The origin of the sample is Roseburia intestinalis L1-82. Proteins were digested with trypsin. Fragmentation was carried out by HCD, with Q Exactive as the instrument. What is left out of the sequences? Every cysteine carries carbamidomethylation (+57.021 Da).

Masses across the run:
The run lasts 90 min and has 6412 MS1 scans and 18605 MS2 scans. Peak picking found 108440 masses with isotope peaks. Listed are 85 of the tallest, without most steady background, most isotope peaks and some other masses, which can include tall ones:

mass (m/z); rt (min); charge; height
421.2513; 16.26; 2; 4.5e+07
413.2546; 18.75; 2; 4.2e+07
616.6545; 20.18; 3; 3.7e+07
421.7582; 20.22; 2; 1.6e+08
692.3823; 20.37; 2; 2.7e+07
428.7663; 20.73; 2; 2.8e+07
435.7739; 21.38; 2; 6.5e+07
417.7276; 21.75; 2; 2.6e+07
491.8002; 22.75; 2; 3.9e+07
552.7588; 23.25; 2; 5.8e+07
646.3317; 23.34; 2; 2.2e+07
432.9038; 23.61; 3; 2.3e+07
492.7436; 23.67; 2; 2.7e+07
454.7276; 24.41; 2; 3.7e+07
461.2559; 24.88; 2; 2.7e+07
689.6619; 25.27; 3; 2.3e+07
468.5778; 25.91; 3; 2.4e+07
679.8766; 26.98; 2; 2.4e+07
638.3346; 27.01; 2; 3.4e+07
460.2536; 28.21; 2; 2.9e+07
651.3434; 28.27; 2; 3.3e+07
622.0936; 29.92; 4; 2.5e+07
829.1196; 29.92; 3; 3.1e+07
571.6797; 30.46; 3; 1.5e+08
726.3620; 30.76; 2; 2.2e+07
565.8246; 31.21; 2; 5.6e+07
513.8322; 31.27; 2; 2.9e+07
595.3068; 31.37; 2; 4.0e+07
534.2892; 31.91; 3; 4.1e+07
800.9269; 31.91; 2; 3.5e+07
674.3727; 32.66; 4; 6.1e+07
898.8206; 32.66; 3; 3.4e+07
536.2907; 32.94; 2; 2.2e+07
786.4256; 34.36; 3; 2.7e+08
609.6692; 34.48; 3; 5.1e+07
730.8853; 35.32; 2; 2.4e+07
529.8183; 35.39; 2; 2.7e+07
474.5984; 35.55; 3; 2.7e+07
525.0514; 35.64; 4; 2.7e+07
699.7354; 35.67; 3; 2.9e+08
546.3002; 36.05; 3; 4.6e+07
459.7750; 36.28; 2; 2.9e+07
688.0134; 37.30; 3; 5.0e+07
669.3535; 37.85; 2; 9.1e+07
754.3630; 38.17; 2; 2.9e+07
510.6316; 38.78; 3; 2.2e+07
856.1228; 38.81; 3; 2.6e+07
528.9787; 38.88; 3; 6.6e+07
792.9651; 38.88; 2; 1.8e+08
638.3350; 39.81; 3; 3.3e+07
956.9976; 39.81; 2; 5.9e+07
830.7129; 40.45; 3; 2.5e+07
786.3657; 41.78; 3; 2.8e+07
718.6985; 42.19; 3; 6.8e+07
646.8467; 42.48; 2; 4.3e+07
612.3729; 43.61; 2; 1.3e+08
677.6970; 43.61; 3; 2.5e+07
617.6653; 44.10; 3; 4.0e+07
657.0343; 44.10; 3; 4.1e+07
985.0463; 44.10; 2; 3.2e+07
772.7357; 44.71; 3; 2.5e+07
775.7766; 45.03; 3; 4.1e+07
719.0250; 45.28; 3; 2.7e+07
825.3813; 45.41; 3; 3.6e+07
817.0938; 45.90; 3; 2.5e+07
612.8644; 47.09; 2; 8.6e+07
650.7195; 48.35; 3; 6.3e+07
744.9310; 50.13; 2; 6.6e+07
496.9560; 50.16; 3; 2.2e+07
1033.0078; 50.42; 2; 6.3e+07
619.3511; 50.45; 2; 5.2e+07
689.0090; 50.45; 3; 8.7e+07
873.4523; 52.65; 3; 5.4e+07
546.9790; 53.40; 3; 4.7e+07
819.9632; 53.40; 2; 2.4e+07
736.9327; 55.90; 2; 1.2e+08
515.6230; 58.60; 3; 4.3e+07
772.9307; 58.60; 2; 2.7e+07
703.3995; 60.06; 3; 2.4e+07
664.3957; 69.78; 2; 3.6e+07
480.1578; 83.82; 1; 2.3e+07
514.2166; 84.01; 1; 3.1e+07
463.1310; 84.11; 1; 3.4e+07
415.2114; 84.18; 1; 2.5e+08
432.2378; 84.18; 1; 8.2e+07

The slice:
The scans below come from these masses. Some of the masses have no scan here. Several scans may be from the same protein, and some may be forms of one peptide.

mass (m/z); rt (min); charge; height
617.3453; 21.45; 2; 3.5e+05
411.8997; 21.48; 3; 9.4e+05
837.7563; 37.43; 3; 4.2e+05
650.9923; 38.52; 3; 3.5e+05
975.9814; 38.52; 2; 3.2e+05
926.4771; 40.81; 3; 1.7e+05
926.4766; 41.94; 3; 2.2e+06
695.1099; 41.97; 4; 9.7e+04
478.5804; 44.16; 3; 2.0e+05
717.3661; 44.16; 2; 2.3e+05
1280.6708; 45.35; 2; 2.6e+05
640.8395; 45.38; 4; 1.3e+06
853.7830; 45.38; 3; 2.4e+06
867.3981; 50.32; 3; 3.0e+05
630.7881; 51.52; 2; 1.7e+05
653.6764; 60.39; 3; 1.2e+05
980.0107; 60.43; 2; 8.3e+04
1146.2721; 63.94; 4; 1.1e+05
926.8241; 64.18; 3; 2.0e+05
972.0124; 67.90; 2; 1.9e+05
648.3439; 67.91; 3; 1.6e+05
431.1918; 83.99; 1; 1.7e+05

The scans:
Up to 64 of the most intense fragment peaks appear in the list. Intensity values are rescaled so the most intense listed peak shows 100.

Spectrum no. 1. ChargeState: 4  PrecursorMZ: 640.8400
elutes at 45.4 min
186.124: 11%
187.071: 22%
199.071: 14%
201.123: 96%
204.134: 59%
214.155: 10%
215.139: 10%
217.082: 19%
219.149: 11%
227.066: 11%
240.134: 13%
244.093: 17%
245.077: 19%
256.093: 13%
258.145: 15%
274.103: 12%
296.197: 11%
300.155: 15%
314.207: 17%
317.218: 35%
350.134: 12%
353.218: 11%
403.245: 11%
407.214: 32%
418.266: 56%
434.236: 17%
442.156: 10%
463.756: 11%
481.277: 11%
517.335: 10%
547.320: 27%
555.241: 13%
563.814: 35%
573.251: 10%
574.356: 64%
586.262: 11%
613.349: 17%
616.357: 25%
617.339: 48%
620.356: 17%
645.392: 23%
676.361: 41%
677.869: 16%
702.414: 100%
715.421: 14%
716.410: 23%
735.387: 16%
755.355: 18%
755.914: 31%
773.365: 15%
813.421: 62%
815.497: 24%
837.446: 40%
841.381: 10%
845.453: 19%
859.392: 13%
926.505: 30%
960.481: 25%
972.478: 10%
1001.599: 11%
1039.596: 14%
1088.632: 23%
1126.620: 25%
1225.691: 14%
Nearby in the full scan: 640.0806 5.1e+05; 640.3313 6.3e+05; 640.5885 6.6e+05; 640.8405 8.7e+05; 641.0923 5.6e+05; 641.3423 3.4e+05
Best match: SIIGEGSEIYGEVHSSVIGAGVTIGK isolated at M+1
Estimated probability: 99%
Runners-up: -
Source protein: Glucose-1-phosphate adenylyltransferase (glgC, C7G8C3)
Identified fragments:
204.13  y2
317.22  y3
418.27  y4
517.34  y5
574.36  y6
645.39  y7
702.41  y8
815.50  y9
1001.60  y11
1088.63  y12
1225.69  y13
613.35  y13^2+
755.91  y16^2+
837.45  y17^2+
201.12  b2
314.21  b3
773.37  b8
186.12  y2-H2O
296.20  b3-H2O
353.22  b4-H2O
755.36  b8-H2O
187.07  int(GE)
199.07  int(SE-H2O)
215.14  int(TI)
217.08  int(SE)
240.13  int(GVT-H2O)
244.09  int(GEG)
256.09  int(EGS-H2O)
258.15  int(GVT)
274.10  int(EGS)
300.16  int(IGE)
350.13  int(YGE)

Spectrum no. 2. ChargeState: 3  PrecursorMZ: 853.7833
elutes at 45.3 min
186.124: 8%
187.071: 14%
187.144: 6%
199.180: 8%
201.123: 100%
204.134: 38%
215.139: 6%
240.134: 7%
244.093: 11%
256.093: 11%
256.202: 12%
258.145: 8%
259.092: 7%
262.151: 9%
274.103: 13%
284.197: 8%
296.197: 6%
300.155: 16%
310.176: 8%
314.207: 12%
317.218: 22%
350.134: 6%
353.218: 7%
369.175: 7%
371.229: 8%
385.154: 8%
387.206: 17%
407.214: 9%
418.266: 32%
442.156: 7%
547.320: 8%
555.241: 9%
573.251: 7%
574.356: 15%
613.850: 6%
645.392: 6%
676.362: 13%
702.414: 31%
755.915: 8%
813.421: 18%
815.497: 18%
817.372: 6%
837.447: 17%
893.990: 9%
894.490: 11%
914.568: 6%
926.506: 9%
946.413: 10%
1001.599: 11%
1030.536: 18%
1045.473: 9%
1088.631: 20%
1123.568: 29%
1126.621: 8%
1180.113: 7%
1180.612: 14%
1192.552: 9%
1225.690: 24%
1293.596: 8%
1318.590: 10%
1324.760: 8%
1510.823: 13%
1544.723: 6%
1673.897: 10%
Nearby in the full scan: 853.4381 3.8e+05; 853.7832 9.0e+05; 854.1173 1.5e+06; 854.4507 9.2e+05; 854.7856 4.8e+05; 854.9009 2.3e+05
Best match: SIIGEGSEIYGEVHSSVIGAGVTIGK
Estimated probability: 99%
Runners-up: -
Source protein: Glucose-1-phosphate adenylyltransferase (glgC, C7G8C3)
Identified fragments:
204.13  y2
317.22  y3
418.27  y4
574.36  y6
645.39  y7
702.41  y8
815.50  y9
914.57  y10
1001.60  y11
1088.63  y12
1225.69  y13
1324.76  y14
1510.82  y16
755.92  y16^2+
1673.90  y17
837.45  y17^2+
893.99  y18^2+
1030.54  y21^2+
1123.57  y23^2+
1180.11  y24^2+
201.12  b2
314.21  b3
371.23  b4
186.12  y2-H2O
296.20  b3-H2O
353.22  b4-H2O
187.07  int(GE)
187.14  int(TI-CO)
215.14  int(TI)
240.13  int(GVT-H2O)
244.09  int(GEG)
256.09  int(EGS-H2O)
258.15  int(GVT)
274.10  int(EGS)
284.20  int(IIG)
300.16  int(IGE)
350.13  int(YGE)
894.49  y18^2+ isotope
1180.61  y24^2+ isotope

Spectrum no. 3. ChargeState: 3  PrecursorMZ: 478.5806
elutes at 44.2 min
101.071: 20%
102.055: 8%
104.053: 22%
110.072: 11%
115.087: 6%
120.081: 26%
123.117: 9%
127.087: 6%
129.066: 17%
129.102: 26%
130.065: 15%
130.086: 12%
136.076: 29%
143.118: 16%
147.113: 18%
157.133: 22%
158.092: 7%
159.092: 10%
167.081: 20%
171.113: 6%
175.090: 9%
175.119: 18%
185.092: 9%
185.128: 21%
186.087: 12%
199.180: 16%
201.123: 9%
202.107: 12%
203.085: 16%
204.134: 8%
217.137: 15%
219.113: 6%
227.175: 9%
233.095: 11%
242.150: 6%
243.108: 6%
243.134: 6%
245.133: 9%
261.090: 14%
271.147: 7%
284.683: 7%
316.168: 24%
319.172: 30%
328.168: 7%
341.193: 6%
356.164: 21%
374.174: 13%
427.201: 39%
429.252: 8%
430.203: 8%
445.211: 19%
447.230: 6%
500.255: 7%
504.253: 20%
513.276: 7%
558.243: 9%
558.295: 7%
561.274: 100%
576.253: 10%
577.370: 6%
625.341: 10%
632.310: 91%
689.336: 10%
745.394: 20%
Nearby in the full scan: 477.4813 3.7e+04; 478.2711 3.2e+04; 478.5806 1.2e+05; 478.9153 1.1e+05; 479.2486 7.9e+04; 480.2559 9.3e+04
Best match: EMIAMLLAGGQGSR
Estimated probability: 99%
Runners-up: -
Source protein: Glucose-1-phosphate adenylyltransferase (glgC, C7G8C3)
Identified fragments:
175.12  y1
319.17  y3
447.23  y4
504.25  y5
561.27  y6
632.31  y7
745.39  y8
261.09  b2
374.17  b3
445.21  b4
576.25  b5
689.34  b6
158.09  y1-NH3
430.20  y4-NH3
356.16  b3-H2O
427.20  b4-H2O
558.24  b5-H2O
102.06  a1
233.10  a2
129.07  int(AG)
157.13  int(IA-CO)
175.09  int(AM-CO)
185.13  int(IA)
186.09  int(GQ)
199.18  int(LL-CO)
203.09  int(AM)
217.14  int(MI-CO)
227.18  int(LL)
242.15  int(LAG)
243.11  int(GGQ)
245.13  int(MI)
316.17  int(MIA)
429.25  int(IAML)
101.07  Q immonium
104.05  M immonium

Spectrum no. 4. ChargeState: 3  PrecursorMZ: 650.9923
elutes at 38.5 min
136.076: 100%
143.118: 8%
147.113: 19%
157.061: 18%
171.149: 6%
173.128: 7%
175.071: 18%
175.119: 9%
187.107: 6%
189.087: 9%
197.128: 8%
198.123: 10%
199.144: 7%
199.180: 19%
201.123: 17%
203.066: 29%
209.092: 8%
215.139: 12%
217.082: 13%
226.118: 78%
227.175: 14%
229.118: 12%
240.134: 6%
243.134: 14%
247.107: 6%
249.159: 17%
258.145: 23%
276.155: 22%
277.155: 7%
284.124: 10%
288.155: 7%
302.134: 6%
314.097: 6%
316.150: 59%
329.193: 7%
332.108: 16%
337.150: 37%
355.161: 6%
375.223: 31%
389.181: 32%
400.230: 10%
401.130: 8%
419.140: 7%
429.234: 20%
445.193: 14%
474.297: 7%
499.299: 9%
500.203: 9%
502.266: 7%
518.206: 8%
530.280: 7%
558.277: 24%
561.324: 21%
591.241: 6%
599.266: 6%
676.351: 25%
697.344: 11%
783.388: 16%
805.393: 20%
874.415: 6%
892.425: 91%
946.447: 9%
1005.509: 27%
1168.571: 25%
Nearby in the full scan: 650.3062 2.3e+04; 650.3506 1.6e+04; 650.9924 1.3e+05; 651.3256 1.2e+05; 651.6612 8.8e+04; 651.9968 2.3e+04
Best match: SDIIEPQYLSEDSVVEK
Estimated probability: 99%
Runners-up: -
Source protein: Glucose-1-phosphate adenylyltransferase (glgC, C7G8C3)
Identified fragments:
147.11  y1
276.16  y2
375.22  y3
474.30  y4
561.32  y5
676.35  y6
805.39  y7
892.43  y8
1005.51  y9
1168.57  y10
697.34  y12^2+
203.07  b2
316.15  b3
429.23  b4
558.28  b5
783.39  b7
946.45  b8
258.15  y2-H2O
874.42  y8-H2O
175.07  a2
288.16  a3
530.28  a5
171.15  int(VV-CO)
173.13  int(LS-CO)
187.11  int(SV)
189.09  int(SE-CO)
198.12  int(PQ-CO)
199.14  int(VV)
199.18  int(II-CO)
201.12  int(LS)
215.14  int(IE-CO)
217.08  int(SE)
226.12  int(PQ)
227.18  int(II)
229.12  int(DI)
243.13  int(IE)
249.16  int(YL-CO)
277.16  int(YL)
284.12  int(DSV-H2O)
302.13  int(DSV)
314.10  int(SED-H2O)
332.11  int(SED)
337.15  int(EPQ-H2O)
355.16  int(EPQ)
389.18  int(PQY)
419.14  int(SEDS)
445.19  int(LSED)
502.27  int(PQYL)
136.08  Y immonium

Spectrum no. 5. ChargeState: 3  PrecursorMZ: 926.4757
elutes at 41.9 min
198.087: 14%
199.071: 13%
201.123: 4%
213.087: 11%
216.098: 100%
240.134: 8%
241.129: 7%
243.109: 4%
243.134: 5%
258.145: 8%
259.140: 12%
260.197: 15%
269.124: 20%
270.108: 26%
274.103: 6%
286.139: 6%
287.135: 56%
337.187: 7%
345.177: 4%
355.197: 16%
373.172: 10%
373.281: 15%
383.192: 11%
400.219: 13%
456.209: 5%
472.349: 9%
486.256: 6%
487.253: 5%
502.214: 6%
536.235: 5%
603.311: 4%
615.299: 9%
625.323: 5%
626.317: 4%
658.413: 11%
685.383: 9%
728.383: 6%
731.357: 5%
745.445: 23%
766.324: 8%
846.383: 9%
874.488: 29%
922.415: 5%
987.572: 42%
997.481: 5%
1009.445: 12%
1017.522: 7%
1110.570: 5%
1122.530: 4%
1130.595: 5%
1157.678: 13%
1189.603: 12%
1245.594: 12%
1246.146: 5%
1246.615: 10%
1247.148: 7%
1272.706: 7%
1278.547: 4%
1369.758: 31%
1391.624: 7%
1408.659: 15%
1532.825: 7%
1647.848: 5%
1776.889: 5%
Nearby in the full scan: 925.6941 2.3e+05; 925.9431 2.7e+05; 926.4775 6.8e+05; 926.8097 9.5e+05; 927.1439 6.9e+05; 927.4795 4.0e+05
Best match: NTAISGVTEKEDYPDGILESGEVIIK
Estimated probability: 99%
Runners-up: -
Source protein: Glucose-1-phosphate adenylyltransferase (glgC, C7G8C3)
Identified fragments:
260.20  y2
373.28  y3
472.35  y4
658.41  y6
745.45  y7
874.49  y8
987.57  y9
1157.68  y11
1272.71  y12
1369.76  y13
685.38  y13^2+
1532.83  y14
1647.85  y15
1776.89  y16
1017.52  y18^2+
1189.60  y22^2+
1246.15  y23^2+
216.10  b2
287.14  b3
400.22  b4
487.25  b5
1245.59  b12
1408.66  b13
198.09  b2-H2O
199.07  b2-NH3
269.12  b3-H2O
270.11  b3-NH3
383.19  b4-NH3
626.32  b7-NH3
1391.62  b13-NH3
259.14  a3
201.12  int(IS)
213.09  int(PD)
240.13  int(EK-H2O)
243.13  int(LE)
258.15  int(EK)
274.10  int(ESG)
286.14  int(DGI)
345.18  int(SGVT)
373.17  int(KED)
502.21  int(EKED)
536.24  int(KEDY)
625.32  int(PDGILE)

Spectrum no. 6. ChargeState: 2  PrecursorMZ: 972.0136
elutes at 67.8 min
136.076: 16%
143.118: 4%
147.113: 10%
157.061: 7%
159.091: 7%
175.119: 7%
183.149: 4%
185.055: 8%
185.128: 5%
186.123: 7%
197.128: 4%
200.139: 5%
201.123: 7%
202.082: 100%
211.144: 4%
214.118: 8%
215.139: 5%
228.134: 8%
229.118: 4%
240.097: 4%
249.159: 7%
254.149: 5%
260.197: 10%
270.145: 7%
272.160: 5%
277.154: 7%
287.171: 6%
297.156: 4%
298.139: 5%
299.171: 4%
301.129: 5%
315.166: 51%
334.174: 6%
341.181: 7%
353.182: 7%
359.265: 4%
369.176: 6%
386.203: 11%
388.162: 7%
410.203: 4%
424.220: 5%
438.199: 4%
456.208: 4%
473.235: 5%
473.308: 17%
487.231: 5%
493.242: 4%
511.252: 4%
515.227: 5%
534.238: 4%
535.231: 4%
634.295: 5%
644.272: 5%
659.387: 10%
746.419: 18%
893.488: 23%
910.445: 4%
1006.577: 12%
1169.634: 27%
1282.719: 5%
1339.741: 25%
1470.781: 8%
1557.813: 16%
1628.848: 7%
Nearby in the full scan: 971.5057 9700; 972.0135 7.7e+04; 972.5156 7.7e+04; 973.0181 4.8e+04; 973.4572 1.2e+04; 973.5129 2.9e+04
Best match: SNLASMGIYIFSWNVLK
Estimated probability: 99%
Runners-up: -
Source protein: Glucose-1-phosphate adenylyltransferase (glgC, C7G8C3)
Identified fragments:
147.11  y1
260.20  y2
359.27  y3
473.31  y4
659.39  y5
746.42  y6
893.49  y7
1006.58  y8
1169.63  y9
1282.72  y10
1339.74  y11
1470.78  y12
1557.81  y13
1628.85  y14
202.08  b2
315.17  b3
386.20  b4
473.24  b5
185.06  b2-NH3
297.16  b3-H2O
298.14  b3-NH3
369.18  b4-NH3
456.21  b5-NH3
644.27  b7-NH3
287.17  a3
185.13  int(LA)
186.12  int(NV-CO)
200.14  int(NL-CO)
214.12  int(NV)
228.13  int(NL)
249.16  int(IY-CO)
254.15  int(LAS-H2O)
272.16  int(LAS)
277.15  int(IY)
299.17  int(NLA)
301.13  int(WN)
334.17  int(GIY)
388.16  int(SWN)
424.22  int(YIF)
487.23  int(SWNV)
511.25  int(YIFS)
535.23  int(FSWN)
136.08  Y immonium
159.09  W immonium

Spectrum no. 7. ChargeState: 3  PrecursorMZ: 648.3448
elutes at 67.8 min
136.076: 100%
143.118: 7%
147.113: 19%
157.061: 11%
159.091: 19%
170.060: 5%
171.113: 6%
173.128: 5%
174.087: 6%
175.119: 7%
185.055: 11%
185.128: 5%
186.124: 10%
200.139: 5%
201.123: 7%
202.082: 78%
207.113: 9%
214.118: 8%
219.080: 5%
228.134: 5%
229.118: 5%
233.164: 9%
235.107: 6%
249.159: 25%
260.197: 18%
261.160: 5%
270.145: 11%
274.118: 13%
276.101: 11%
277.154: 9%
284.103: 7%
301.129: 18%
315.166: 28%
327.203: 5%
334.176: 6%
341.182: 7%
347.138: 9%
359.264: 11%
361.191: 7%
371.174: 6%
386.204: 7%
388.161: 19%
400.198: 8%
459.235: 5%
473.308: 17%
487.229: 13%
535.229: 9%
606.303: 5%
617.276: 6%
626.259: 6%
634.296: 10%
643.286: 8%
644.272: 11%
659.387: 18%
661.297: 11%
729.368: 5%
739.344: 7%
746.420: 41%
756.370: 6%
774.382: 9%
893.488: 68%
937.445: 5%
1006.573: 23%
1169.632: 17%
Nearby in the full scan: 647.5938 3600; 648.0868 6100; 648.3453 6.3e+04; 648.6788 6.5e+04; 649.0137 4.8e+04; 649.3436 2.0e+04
Same neutral mass as scan 6, in a different charge state and at about the same time. Recurring here: scan 6's y2, y3, y4, y5, y6, y7, y8 and y9.
Best match: SNLASMGIYIFSWNVLK
Estimated probability: 99%
Runners-up: -
Source protein: Glucose-1-phosphate adenylyltransferase (glgC, C7G8C3)
Identified fragments:
147.11  y1
260.20  y2
359.26  y3
473.31  y4
659.39  y5
746.42  y6
893.49  y7
1006.57  y8
1169.63  y9
202.08  b2
315.17  b3
386.20  b4
661.30  b7
774.38  b8
937.45  b9
185.06  b2-NH3
643.29  b7-H2O
644.27  b7-NH3
756.37  b8-H2O
174.09  a2
143.12  int(GI-CO)
171.11  int(GI)
185.13  int(LA)
186.12  int(NV-CO)
200.14  int(NL-CO)
207.11  int(FS-CO)
214.12  int(NV)
219.08  int(SM)
228.13  int(NL)
233.16  int(IF-CO)
235.11  int(FS)
249.16  int(IY-CO)
261.16  int(IF)
274.12  int(SW)
276.10  int(SMG)
277.15  int(IY)
301.13  int(WN)
327.20  int(NVL)
334.18  int(GIY)
347.14  int(ASMG)
388.16  int(SWN)
400.20  int(WNV)
487.23  int(SWNV)
535.23  int(FSWN)
136.08  Y immonium
159.09  W immonium

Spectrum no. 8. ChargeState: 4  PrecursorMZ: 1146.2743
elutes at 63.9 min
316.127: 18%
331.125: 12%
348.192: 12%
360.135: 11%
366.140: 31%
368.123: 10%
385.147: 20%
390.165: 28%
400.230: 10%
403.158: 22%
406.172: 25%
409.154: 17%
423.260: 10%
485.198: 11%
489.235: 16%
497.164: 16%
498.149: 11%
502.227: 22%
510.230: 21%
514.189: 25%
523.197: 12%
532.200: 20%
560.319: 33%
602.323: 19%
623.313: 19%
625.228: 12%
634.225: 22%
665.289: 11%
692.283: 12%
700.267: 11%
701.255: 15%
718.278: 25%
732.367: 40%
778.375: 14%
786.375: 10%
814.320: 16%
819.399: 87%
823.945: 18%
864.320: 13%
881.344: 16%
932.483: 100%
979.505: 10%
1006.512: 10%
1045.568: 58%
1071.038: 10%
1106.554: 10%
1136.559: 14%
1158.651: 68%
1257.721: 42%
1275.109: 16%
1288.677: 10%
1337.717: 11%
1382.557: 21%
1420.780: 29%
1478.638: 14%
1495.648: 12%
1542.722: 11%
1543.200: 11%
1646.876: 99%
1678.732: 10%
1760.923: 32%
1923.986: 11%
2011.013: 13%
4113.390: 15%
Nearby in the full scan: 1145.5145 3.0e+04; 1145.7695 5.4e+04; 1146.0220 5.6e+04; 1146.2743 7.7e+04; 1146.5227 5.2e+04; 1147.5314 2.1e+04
Best match: SNNSEWYSGTANAIYQNMN[Deamidated]YMESYNPEYVLILSGDHIYK isolated at M+2
Estimated probability: 35%
Runners-up: SNNSEWYSGTANAIYQNMNYMESYNPEYVLILSGDHIYK isolated at M+3 [25%]; SNNSEWYSGTANAIYQNMNYMESYN[Deamidated]PEYVLILSGDHIYK isolated at M+2 [20%]; SNNSEWYSGTANAIYQN[Deamidated]MNYMESYNPEYVLILSGDHIYK isolated at M+2 [5%]
A deamidated peptide is hard to tell from a heavier isotope of the unmodified one.
Source protein: Glucose-1-phosphate adenylyltransferase (glgC, C7G8C3)
Identified fragments for the leading candidate:
423.26  y3
560.32  y4
732.37  y6
819.40  y7
932.48  y8
1045.57  y9
1158.65  y10
1257.72  y11
1420.78  y12
1646.88  y14
823.95  y14^2+
1760.92  y15
1923.99  y16
2011.01  y17
1275.11  y21^2+
1543.20  y25^2+
316.13  b3
403.16  b4
532.20  b5
718.28  b6
881.34  b7
1382.56  b13
1495.65  b14
385.15  b4-H2O
514.19  b5-H2O
700.27  b6-H2O
701.26  b6-NH3
864.32  b7-NH3
331.13  int(NSE)
348.19  int(AIY)
390.17  int(PEY)
406.17  int(YQN)
489.24  int(PEYV)
602.32  int(PEYVL)

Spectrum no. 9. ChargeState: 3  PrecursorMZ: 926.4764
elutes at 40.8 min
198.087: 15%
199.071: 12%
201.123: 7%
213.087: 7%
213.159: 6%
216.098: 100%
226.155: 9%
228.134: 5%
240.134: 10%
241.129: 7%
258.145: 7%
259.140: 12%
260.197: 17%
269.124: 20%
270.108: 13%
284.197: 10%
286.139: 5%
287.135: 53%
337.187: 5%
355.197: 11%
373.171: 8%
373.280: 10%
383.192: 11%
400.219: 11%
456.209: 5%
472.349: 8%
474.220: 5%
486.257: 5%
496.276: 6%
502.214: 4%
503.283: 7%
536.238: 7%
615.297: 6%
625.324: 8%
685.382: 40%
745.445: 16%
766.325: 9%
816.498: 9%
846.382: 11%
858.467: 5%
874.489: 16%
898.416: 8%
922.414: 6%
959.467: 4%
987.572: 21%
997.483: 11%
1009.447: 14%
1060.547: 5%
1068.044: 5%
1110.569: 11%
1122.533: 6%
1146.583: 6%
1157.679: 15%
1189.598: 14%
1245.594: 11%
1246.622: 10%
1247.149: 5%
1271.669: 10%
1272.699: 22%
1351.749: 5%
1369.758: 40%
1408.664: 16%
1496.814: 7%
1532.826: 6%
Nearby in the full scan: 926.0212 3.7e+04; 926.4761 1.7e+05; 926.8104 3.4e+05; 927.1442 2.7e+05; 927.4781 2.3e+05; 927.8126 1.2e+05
Same precursor as scan 5. The peaks in common include that scan's y8, y9, y11, y12, y13, y13^2+, y14 and y22^2+.
Best match: NTAISGVTEKEDYPDGILESGEVIIK
Estimated probability: 99%
Runners-up: -
Source protein: Glucose-1-phosphate adenylyltransferase (glgC, C7G8C3)
Identified fragments:
260.20  y2
373.28  y3
472.35  y4
745.45  y7
874.49  y8
987.57  y9
1157.68  y11
1272.70  y12
1369.76  y13
685.38  y13^2+
1532.83  y14
1068.04  y19^2+
1189.60  y22^2+
216.10  b2
287.14  b3
400.22  b4
1245.59  b12
1408.66  b13
1351.75  y13-H2O
198.09  b2-H2O
199.07  b2-NH3
269.12  b3-H2O
270.11  b3-NH3
383.19  b4-NH3
625.32  b7-H2O
259.14  a3
201.12  int(IS)
213.09  int(PD)
213.16  int(VI)
240.13  int(EK-H2O)
258.15  int(EK)
284.20  int(GIL)
286.14  int(DGI)
373.17  int(KED)
496.28  int(PDGIL)
502.21  int(EKED)
536.24  int(KEDY)

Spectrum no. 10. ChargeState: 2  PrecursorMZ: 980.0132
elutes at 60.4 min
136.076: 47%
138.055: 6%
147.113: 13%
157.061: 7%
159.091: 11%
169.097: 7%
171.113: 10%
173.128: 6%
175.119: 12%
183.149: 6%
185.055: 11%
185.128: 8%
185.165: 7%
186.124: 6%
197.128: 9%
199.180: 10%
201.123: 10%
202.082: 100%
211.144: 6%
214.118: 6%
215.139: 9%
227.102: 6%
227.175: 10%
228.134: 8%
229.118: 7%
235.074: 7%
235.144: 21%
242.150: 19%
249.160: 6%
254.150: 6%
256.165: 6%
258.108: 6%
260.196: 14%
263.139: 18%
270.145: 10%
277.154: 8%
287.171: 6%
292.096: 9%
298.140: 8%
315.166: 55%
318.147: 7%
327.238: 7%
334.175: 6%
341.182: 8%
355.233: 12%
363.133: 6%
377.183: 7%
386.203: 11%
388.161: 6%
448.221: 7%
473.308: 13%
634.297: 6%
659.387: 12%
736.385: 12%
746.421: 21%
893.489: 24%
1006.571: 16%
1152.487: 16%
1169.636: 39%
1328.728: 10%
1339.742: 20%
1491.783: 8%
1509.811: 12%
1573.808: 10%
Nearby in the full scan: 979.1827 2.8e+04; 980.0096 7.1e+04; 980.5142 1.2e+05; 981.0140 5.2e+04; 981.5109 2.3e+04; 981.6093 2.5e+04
Relative to scan 6, this peptide measures about 16.00 Da heavier. The peaks in common include that scan's y2, y4, y5, y6, y7, y8, y9 and y11. Moved by the same mass: that scan's y13 to 1573.81.
Best match: SNLASM[Oxidation]GIYIFSWNVLK
Estimated probability: 99%
Runners-up: -
Source protein: Glucose-1-phosphate adenylyltransferase (glgC, C7G8C3)
Identified fragments:
147.11  y1
260.20  y2
473.31  y4
659.39  y5
746.42  y6
893.49  y7
1006.57  y8
1169.64  y9
1339.74  y11
1573.81  y13
202.08  b2
315.17  b3
386.20  b4
1509.81  y13-CH4SO
185.06  b2-NH3
298.14  b3-NH3
287.17  a3
185.13  int(LA)
186.12  int(NV-CO)
214.12  int(NV)
228.13  int(NL)
235.07  int(SM[Oxidation])
249.16  int(IY-CO)
277.15  int(IY)
292.10  int(SM[Oxidation]G)
318.15  int(M[Oxidation]GI)
334.18  int(GIY)
363.13  int(ASM[Oxidation]G)
388.16  int(SWN)
136.08  Y immonium
159.09  W immonium
Looks chimeric with: VAALIYGPETVVILAGMNK/2 at m/z 980.06, with b2 171.11, b3 242.15, b4 355.23, y13 1328.73, y14 1491.78

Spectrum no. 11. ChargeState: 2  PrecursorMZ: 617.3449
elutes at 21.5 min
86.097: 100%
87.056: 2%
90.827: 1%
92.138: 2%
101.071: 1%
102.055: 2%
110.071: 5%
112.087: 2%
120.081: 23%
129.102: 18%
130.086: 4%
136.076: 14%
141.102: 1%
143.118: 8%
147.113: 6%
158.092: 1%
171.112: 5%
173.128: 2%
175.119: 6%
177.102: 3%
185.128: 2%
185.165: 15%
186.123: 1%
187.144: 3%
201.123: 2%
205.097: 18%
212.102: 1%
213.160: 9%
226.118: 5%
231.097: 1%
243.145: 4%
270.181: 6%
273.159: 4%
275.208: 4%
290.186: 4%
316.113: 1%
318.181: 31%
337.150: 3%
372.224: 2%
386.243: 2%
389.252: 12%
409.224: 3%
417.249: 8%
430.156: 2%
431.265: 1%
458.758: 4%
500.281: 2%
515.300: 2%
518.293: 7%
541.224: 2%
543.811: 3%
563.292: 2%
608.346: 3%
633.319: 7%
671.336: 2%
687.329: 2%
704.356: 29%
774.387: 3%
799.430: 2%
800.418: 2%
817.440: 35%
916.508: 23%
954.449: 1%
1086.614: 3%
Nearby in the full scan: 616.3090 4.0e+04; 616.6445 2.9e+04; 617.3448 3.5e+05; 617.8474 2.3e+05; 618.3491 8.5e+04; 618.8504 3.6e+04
Best match: FGIVIADENKK
Estimated probability: 99%
Runners-up: -
Source protein: Glucose-1-phosphate adenylyltransferase (glgC, C7G8C3)
Identified fragments:
147.11  y1
275.21  y2
389.25  y3
518.29  y4
633.32  y5
704.36  y6
817.44  y7
409.22  y7^2+
916.51  y8
458.76  y8^2+
515.30  y9^2+
1086.61  y10
543.81  y10^2+
205.10  b2
318.18  b3
417.25  b4
129.10  y1-H2O
130.09  y1-NH3
372.22  y3-NH3
500.28  y4-H2O
687.33  y6-NH3
799.43  y7-H2O
800.42  y7-NH3
177.10  a2
290.19  a3
143.12  int(GI-CO)
171.11  int(GI)
185.13  int(IA)
185.17  int(IV-CO)
213.16  int(IV)
243.15  int(NK)
270.18  int(GIV)
316.11  int(ADE)
430.16  int(ADEN)
86.10  L/I immonium
87.06  N immonium
102.06  E immonium
120.08  F immonium

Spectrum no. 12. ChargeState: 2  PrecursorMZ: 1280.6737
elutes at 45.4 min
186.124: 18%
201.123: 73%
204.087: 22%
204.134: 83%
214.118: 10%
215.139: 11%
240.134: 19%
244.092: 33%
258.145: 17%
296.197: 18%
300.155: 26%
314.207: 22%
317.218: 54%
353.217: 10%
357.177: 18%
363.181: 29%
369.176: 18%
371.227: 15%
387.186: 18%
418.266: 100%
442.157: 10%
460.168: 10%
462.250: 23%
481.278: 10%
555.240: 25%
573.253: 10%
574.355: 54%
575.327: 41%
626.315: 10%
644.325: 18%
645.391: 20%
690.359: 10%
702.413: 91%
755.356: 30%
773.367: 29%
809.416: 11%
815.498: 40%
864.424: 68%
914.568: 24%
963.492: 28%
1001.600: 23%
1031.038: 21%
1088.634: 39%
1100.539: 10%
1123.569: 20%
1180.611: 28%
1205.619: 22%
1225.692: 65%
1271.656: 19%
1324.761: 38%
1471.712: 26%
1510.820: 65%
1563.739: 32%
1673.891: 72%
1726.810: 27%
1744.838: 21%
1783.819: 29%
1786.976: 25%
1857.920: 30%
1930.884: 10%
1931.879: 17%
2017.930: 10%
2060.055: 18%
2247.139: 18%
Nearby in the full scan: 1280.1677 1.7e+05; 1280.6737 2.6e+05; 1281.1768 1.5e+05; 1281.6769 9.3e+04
Best match: SIIGEGSEIYGEVHSSVIGAGVTIGK isolated at M+1
Estimated probability: 99%
Runners-up: -
Source protein: Glucose-1-phosphate adenylyltransferase (glgC, C7G8C3)
Identified fragments:
204.13  y2
317.22  y3
418.27  y4
574.36  y6
645.39  y7
702.41  y8
815.50  y9
914.57  y10
1001.60  y11
1088.63  y12
1225.69  y13
1324.76  y14
1510.82  y16
1673.89  y17
1786.98  y18
2060.06  y21
1123.57  y23^2+
201.12  b2
314.21  b3
371.23  b4
644.33  b7
773.37  b8
1471.71  b14
1744.84  b17
1857.92  b18
186.12  y2-H2O
296.20  b3-H2O
353.22  b4-H2O
626.32  b7-H2O
755.36  b8-H2O
1271.66  precursor-NH3^2+
215.14  int(TI)
240.13  int(GVT-H2O)
244.09  int(GEG)
258.15  int(GVT)
300.16  int(IGE)
357.18  int(IGEG)
387.19  int(GSEI)

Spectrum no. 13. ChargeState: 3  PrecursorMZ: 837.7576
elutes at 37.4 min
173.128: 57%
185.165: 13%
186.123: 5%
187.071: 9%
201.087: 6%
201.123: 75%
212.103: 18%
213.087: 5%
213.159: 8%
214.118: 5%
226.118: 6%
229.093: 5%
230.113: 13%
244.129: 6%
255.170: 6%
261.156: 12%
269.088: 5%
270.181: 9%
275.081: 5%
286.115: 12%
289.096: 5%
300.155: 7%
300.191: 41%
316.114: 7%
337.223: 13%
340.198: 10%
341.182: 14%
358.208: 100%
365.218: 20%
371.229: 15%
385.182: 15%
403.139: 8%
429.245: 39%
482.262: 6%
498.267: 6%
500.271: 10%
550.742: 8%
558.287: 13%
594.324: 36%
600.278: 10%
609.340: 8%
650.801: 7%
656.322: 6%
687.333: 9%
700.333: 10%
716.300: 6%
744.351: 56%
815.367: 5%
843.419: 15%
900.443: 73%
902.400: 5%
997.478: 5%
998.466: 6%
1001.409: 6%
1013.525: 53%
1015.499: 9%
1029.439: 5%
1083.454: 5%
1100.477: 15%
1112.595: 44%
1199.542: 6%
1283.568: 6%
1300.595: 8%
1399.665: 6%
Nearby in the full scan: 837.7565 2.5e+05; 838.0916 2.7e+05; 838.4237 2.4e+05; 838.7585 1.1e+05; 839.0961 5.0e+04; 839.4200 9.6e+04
Best match: SIVAENCQIGNNVVLGVGEEAPNK
Estimated probability: 99%
Runners-up: -
Source protein: Glucose-1-phosphate adenylyltransferase (glgC, C7G8C3)
Identified fragments:
261.16  y2
358.21  y3
429.25  y4
558.29  y5
687.33  y6
744.35  y7
843.42  y8
900.44  y9
1013.53  y10
1112.60  y11
201.12  b2
300.19  b3
371.23  b4
500.27  b5
902.40  b8
1300.60  b12
1399.67  b13
244.13  y2-NH3
340.20  y3-H2O
341.18  y3-NH3
482.26  b5-H2O
997.48  b9-H2O
998.47  b9-NH3
1283.57  b12-NH3
173.13  a2
185.17  int(IV-CO)
186.12  int(NV-CO)
187.07  int(GE)
201.09  int(AE)
212.10  int(PN)
213.16  int(IV)
214.12  int(NV)
229.09  int(NN)
270.18  int(VLG)
275.08  int(NC)
286.12  int(GNN)
289.10  int(CQ)
300.16  int(VAE)
316.11  int(GEE)
385.18  int(GNNV)
403.14  int(NCQ)

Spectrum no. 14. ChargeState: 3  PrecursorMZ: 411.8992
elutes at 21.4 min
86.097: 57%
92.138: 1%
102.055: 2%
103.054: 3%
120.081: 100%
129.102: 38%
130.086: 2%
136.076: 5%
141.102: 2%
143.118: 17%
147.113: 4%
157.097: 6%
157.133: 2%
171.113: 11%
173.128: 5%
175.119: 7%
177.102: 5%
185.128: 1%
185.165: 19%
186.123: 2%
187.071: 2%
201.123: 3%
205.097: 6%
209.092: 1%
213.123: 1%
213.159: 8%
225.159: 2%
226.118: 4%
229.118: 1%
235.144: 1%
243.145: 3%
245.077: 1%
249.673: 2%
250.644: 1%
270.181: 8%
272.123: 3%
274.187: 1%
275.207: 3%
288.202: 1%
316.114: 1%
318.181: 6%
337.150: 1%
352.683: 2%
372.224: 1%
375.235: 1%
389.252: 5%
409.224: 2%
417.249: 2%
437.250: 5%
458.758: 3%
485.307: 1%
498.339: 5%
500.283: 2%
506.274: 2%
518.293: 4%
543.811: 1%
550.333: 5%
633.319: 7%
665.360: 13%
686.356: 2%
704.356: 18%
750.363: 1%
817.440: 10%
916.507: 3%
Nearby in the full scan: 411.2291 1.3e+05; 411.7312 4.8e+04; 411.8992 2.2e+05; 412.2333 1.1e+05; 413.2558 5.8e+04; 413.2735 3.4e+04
The same neutral mass as scan 11, in a different charge state and at about the same time. Recurring here: that scan's y4, y5, y6, y7, y7^2+, y8, y8^2+ and y10^2+.
Best match: FGIVIADENKK
Estimated probability: 99%
Runners-up: -
Source protein: Glucose-1-phosphate adenylyltransferase (glgC, C7G8C3)
Identified fragments:
147.11  y1
275.21  y2
389.25  y3
518.29  y4
633.32  y5
704.36  y6
352.68  y6^2+
817.44  y7
409.22  y7^2+
916.51  y8
458.76  y8^2+
543.81  y10^2+
205.10  b2
318.18  b3
417.25  b4
129.10  y1-H2O
130.09  y1-NH3
372.22  y3-NH3
500.28  y4-H2O
250.64  y4-H2O^2+
177.10  a2
143.12  int(GI-CO)
157.13  int(IA-CO)
171.11  int(GI)
185.13  int(IA)
185.17  int(IV-CO)
187.07  int(AD)
213.16  int(IV)
243.15  int(NK)
245.08  int(DE)
270.18  int(GIV)
316.11  int(ADE)
86.10  L/I immonium
102.06  E immonium
120.08  F immonium
Looks chimeric with: GVDIYVR/2 at m/z 411.23, with b2 157.10, y1 175.12, b3 272.12, y2 274.19, y3 437.25, y4 550.33, y5 665.36

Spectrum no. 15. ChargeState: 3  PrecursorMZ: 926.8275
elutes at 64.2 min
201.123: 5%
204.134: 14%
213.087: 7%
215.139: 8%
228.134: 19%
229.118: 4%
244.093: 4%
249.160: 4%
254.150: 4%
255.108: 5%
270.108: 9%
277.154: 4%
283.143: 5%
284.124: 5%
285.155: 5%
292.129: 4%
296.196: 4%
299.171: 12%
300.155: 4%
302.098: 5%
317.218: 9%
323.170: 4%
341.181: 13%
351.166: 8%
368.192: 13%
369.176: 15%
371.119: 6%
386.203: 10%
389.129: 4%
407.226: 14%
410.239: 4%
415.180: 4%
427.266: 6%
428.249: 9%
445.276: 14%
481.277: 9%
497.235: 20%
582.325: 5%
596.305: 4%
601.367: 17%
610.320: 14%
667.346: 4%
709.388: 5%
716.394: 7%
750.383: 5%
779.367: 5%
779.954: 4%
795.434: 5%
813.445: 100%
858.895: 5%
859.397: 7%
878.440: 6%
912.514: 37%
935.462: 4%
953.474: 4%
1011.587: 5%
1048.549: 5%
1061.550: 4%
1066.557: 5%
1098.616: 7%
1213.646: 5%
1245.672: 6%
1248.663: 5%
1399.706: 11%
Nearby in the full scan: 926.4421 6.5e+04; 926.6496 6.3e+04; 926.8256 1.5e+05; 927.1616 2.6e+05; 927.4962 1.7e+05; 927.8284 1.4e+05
Best match: LNASIYSFGLVTIGEDSVVPDGVQIGK
Estimated probability: 99%
Runners-up: -
Source protein: Glucose-1-phosphate adenylyltransferase (glgC, C7G8C3)
Identified fragments:
204.13  y2
317.22  y3
445.28  y4
601.37  y6
716.39  y7
813.45  y8
407.23  y8^2+
912.51  y9
1011.59  y10
1098.62  y11
1213.65  y12
1399.71  y14
228.13  b2
299.17  b3
386.20  b4
953.47  b9
1066.56  b10
427.27  y4-H2O
428.25  y4-NH3
795.43  y8-H2O
368.19  b4-H2O
369.18  b4-NH3
481.28  b5-H2O
878.44  b8-H2O
935.46  b9-H2O
1048.55  b10-H2O
1248.66  b12-H2O
201.12  int(SI)
213.09  int(PD)
215.14  int(TI)
249.16  int(IY-CO)
270.11  int(PDG)
277.15  int(IY)
285.16  int(GVQ)
292.13  int(SFG)
296.20  int(VVP)
300.16  int(IGE)
302.10  int(GED)
389.13  int(GEDS)
415.18  int(IGED)
497.24  int(PDGVQ)
610.32  int(PDGVQI)

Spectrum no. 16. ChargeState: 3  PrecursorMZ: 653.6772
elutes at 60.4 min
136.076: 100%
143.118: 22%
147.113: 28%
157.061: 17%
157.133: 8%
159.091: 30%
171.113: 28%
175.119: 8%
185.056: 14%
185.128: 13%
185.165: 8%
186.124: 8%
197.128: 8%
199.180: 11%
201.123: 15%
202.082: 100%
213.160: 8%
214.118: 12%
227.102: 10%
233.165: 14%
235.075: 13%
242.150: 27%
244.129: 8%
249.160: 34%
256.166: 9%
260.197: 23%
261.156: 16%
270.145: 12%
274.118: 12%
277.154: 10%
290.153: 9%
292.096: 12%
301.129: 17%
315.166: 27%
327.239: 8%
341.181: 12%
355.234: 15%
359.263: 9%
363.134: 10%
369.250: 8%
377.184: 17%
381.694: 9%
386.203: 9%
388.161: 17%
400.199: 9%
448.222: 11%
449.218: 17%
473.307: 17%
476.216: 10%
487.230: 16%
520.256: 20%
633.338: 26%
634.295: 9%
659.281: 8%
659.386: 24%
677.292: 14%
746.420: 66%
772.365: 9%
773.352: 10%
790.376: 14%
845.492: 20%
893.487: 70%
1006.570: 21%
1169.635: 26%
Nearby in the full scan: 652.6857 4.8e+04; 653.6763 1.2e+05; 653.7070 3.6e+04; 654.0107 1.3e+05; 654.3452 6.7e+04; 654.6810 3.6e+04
Same neutral mass as scan 10, at another charge and at about the same time. Recurring here: that scan's y1, y2, y4, y5, y6, y7, y8 and y9.
Best match: SNLASM[Oxidation]GIYIFSWNVLK
Estimated probability: 99%
Runners-up: -
Source protein: Glucose-1-phosphate adenylyltransferase (glgC, C7G8C3)
Identified fragments:
147.11  y1
260.20  y2
359.26  y3
473.31  y4
659.39  y5
746.42  y6
893.49  y7
1006.57  y8
1169.64  y9
202.08  b2
315.17  b3
386.20  b4
677.29  b7
790.38  b8
185.06  b2-NH3
659.28  b7-H2O
772.37  b8-H2O
773.35  b8-NH3
157.13  int(LA-CO)
185.13  int(LA)
185.17  int(VL-CO)
186.12  int(NV-CO)
213.16  int(VL)
214.12  int(NV)
235.08  int(SM[Oxidation])
249.16  int(IY-CO)
274.12  int(SW)
277.15  int(IY)
292.10  int(SM[Oxidation]G)
301.13  int(WN)
363.13  int(ASM[Oxidation]G)
388.16  int(SWN)
400.20  int(WNV)
487.23  int(SWNV)
136.08  Y immonium
159.09  W immonium
Looks chimeric with: VAALIYGPETVVILAGMNK/3 at m/z 653.71, with b2 171.11, b3 242.15, y2 261.16, b4 355.23, y4 449.22, y5 520.26, y6 633.34, y8 845.49

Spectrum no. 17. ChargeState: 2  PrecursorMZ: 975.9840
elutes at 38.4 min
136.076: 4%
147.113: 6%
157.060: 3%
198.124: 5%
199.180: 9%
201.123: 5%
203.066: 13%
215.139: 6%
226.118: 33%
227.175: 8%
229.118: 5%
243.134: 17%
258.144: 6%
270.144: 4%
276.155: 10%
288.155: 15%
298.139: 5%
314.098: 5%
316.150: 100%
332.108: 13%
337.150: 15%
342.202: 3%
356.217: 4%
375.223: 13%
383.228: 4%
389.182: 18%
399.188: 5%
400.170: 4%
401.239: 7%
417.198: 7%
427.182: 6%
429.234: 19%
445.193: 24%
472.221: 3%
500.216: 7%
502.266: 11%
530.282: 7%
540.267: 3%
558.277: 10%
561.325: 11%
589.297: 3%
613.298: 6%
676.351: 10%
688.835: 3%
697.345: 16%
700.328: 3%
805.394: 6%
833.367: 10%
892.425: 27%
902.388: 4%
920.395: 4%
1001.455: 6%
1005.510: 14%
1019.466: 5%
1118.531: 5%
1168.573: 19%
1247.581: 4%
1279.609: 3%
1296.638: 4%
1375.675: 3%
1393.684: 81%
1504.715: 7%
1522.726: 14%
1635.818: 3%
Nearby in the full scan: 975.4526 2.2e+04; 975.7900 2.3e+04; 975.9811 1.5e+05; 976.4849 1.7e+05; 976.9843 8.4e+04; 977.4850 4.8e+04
The same neutral mass as scan 4, in a different charge state and at about the same time. The peaks in common include scan 4's y3, y5, y6, y7, y8, y9, y10 and y12^2+.
Best match: SDIIEPQYLSEDSVVEK
Estimated probability: 99%
Runners-up: -
Source protein: Glucose-1-phosphate adenylyltransferase (glgC, C7G8C3)
Identified fragments:
147.11  y1
276.16  y2
375.22  y3
561.33  y5
676.35  y6
805.39  y7
892.43  y8
1005.51  y9
1168.57  y10
1296.64  y11
1393.68  y12
697.35  y12^2+
1522.73  y13
1635.82  y14
203.07  b2
316.15  b3
429.23  b4
558.28  b5
258.14  y2-H2O
1279.61  y11-NH3
1375.68  y12-H2O
688.84  y12-NH3^2+
1504.72  y13-H2O
298.14  b3-H2O
540.27  b5-H2O
288.16  a3
401.24  a4
530.28  a5
198.12  int(PQ-CO)
199.18  int(II-CO)
201.12  int(LS)
215.14  int(IE-CO)
226.12  int(PQ)
227.18  int(II)
229.12  int(DI)
243.13  int(IE)
314.10  int(SED-H2O)
332.11  int(SED)
342.20  int(DII)
356.22  int(IIE)
389.18  int(PQY)
445.19  int(LSED)
502.27  int(PQYL)
589.30  int(PQYLS)
136.08  Y immonium

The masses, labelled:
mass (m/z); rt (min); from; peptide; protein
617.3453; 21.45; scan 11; FGIVIADENKK; glgC
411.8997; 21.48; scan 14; FGIVIADENKK; glgC
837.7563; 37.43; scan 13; SIVAENCQIGNNVVLGVGEEAPNK; glgC
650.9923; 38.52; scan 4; SDIIEPQYLSEDSVVEK; glgC
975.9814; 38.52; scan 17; SDIIEPQYLSEDSVVEK; glgC
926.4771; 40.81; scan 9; NTAISGVTEKEDYPDGILESGEVIIK; glgC
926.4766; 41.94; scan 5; NTAISGVTEKEDYPDGILESGEVIIK; glgC
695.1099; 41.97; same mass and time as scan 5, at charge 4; NTAISGVTEKEDYPDGILESGEVIIK; glgC
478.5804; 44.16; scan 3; EMIAMLLAGGQGSR; glgC
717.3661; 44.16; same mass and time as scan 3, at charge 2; EMIAMLLAGGQGSR; glgC
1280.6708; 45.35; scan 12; SIIGEGSEIYGEVHSSVIGAGVTIGK isolated at M+1; glgC
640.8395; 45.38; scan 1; SIIGEGSEIYGEVHSSVIGAGVTIGK isolated at M+1; glgC
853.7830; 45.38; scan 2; SIIGEGSEIYGEVHSSVIGAGVTIGK; glgC
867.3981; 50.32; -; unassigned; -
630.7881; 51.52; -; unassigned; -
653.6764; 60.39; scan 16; SNLASM[Oxidation]GIYIFSWNVLK; glgC
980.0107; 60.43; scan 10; SNLASM[Oxidation]GIYIFSWNVLK; glgC
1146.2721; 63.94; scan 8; SNNSEWYSGTANAIYQNMN[Deamidated]YMESYNPEYVLILSGDHIYK isolated at M+2 (uncertain); glgC
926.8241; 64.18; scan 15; LNASIYSFGLVTIGEDSVVPDGVQIGK; glgC
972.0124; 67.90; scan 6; SNLASMGIYIFSWNVLK; glgC
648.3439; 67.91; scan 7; SNLASMGIYIFSWNVLK; glgC
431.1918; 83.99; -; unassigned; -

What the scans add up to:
- Scans 1, 2, 3, 4, 5, 6, 7, 8, 9, 10, 11, 12, 13, 14, 15, 16 and 17: 9 peptides of Glucose-1-phosphate adenylyltransferase (glgC, C7G8C3). These scans cover residues 8-21, 97-135, 167-177, 190-206, 280-322 and 346-422 of its 427 residues.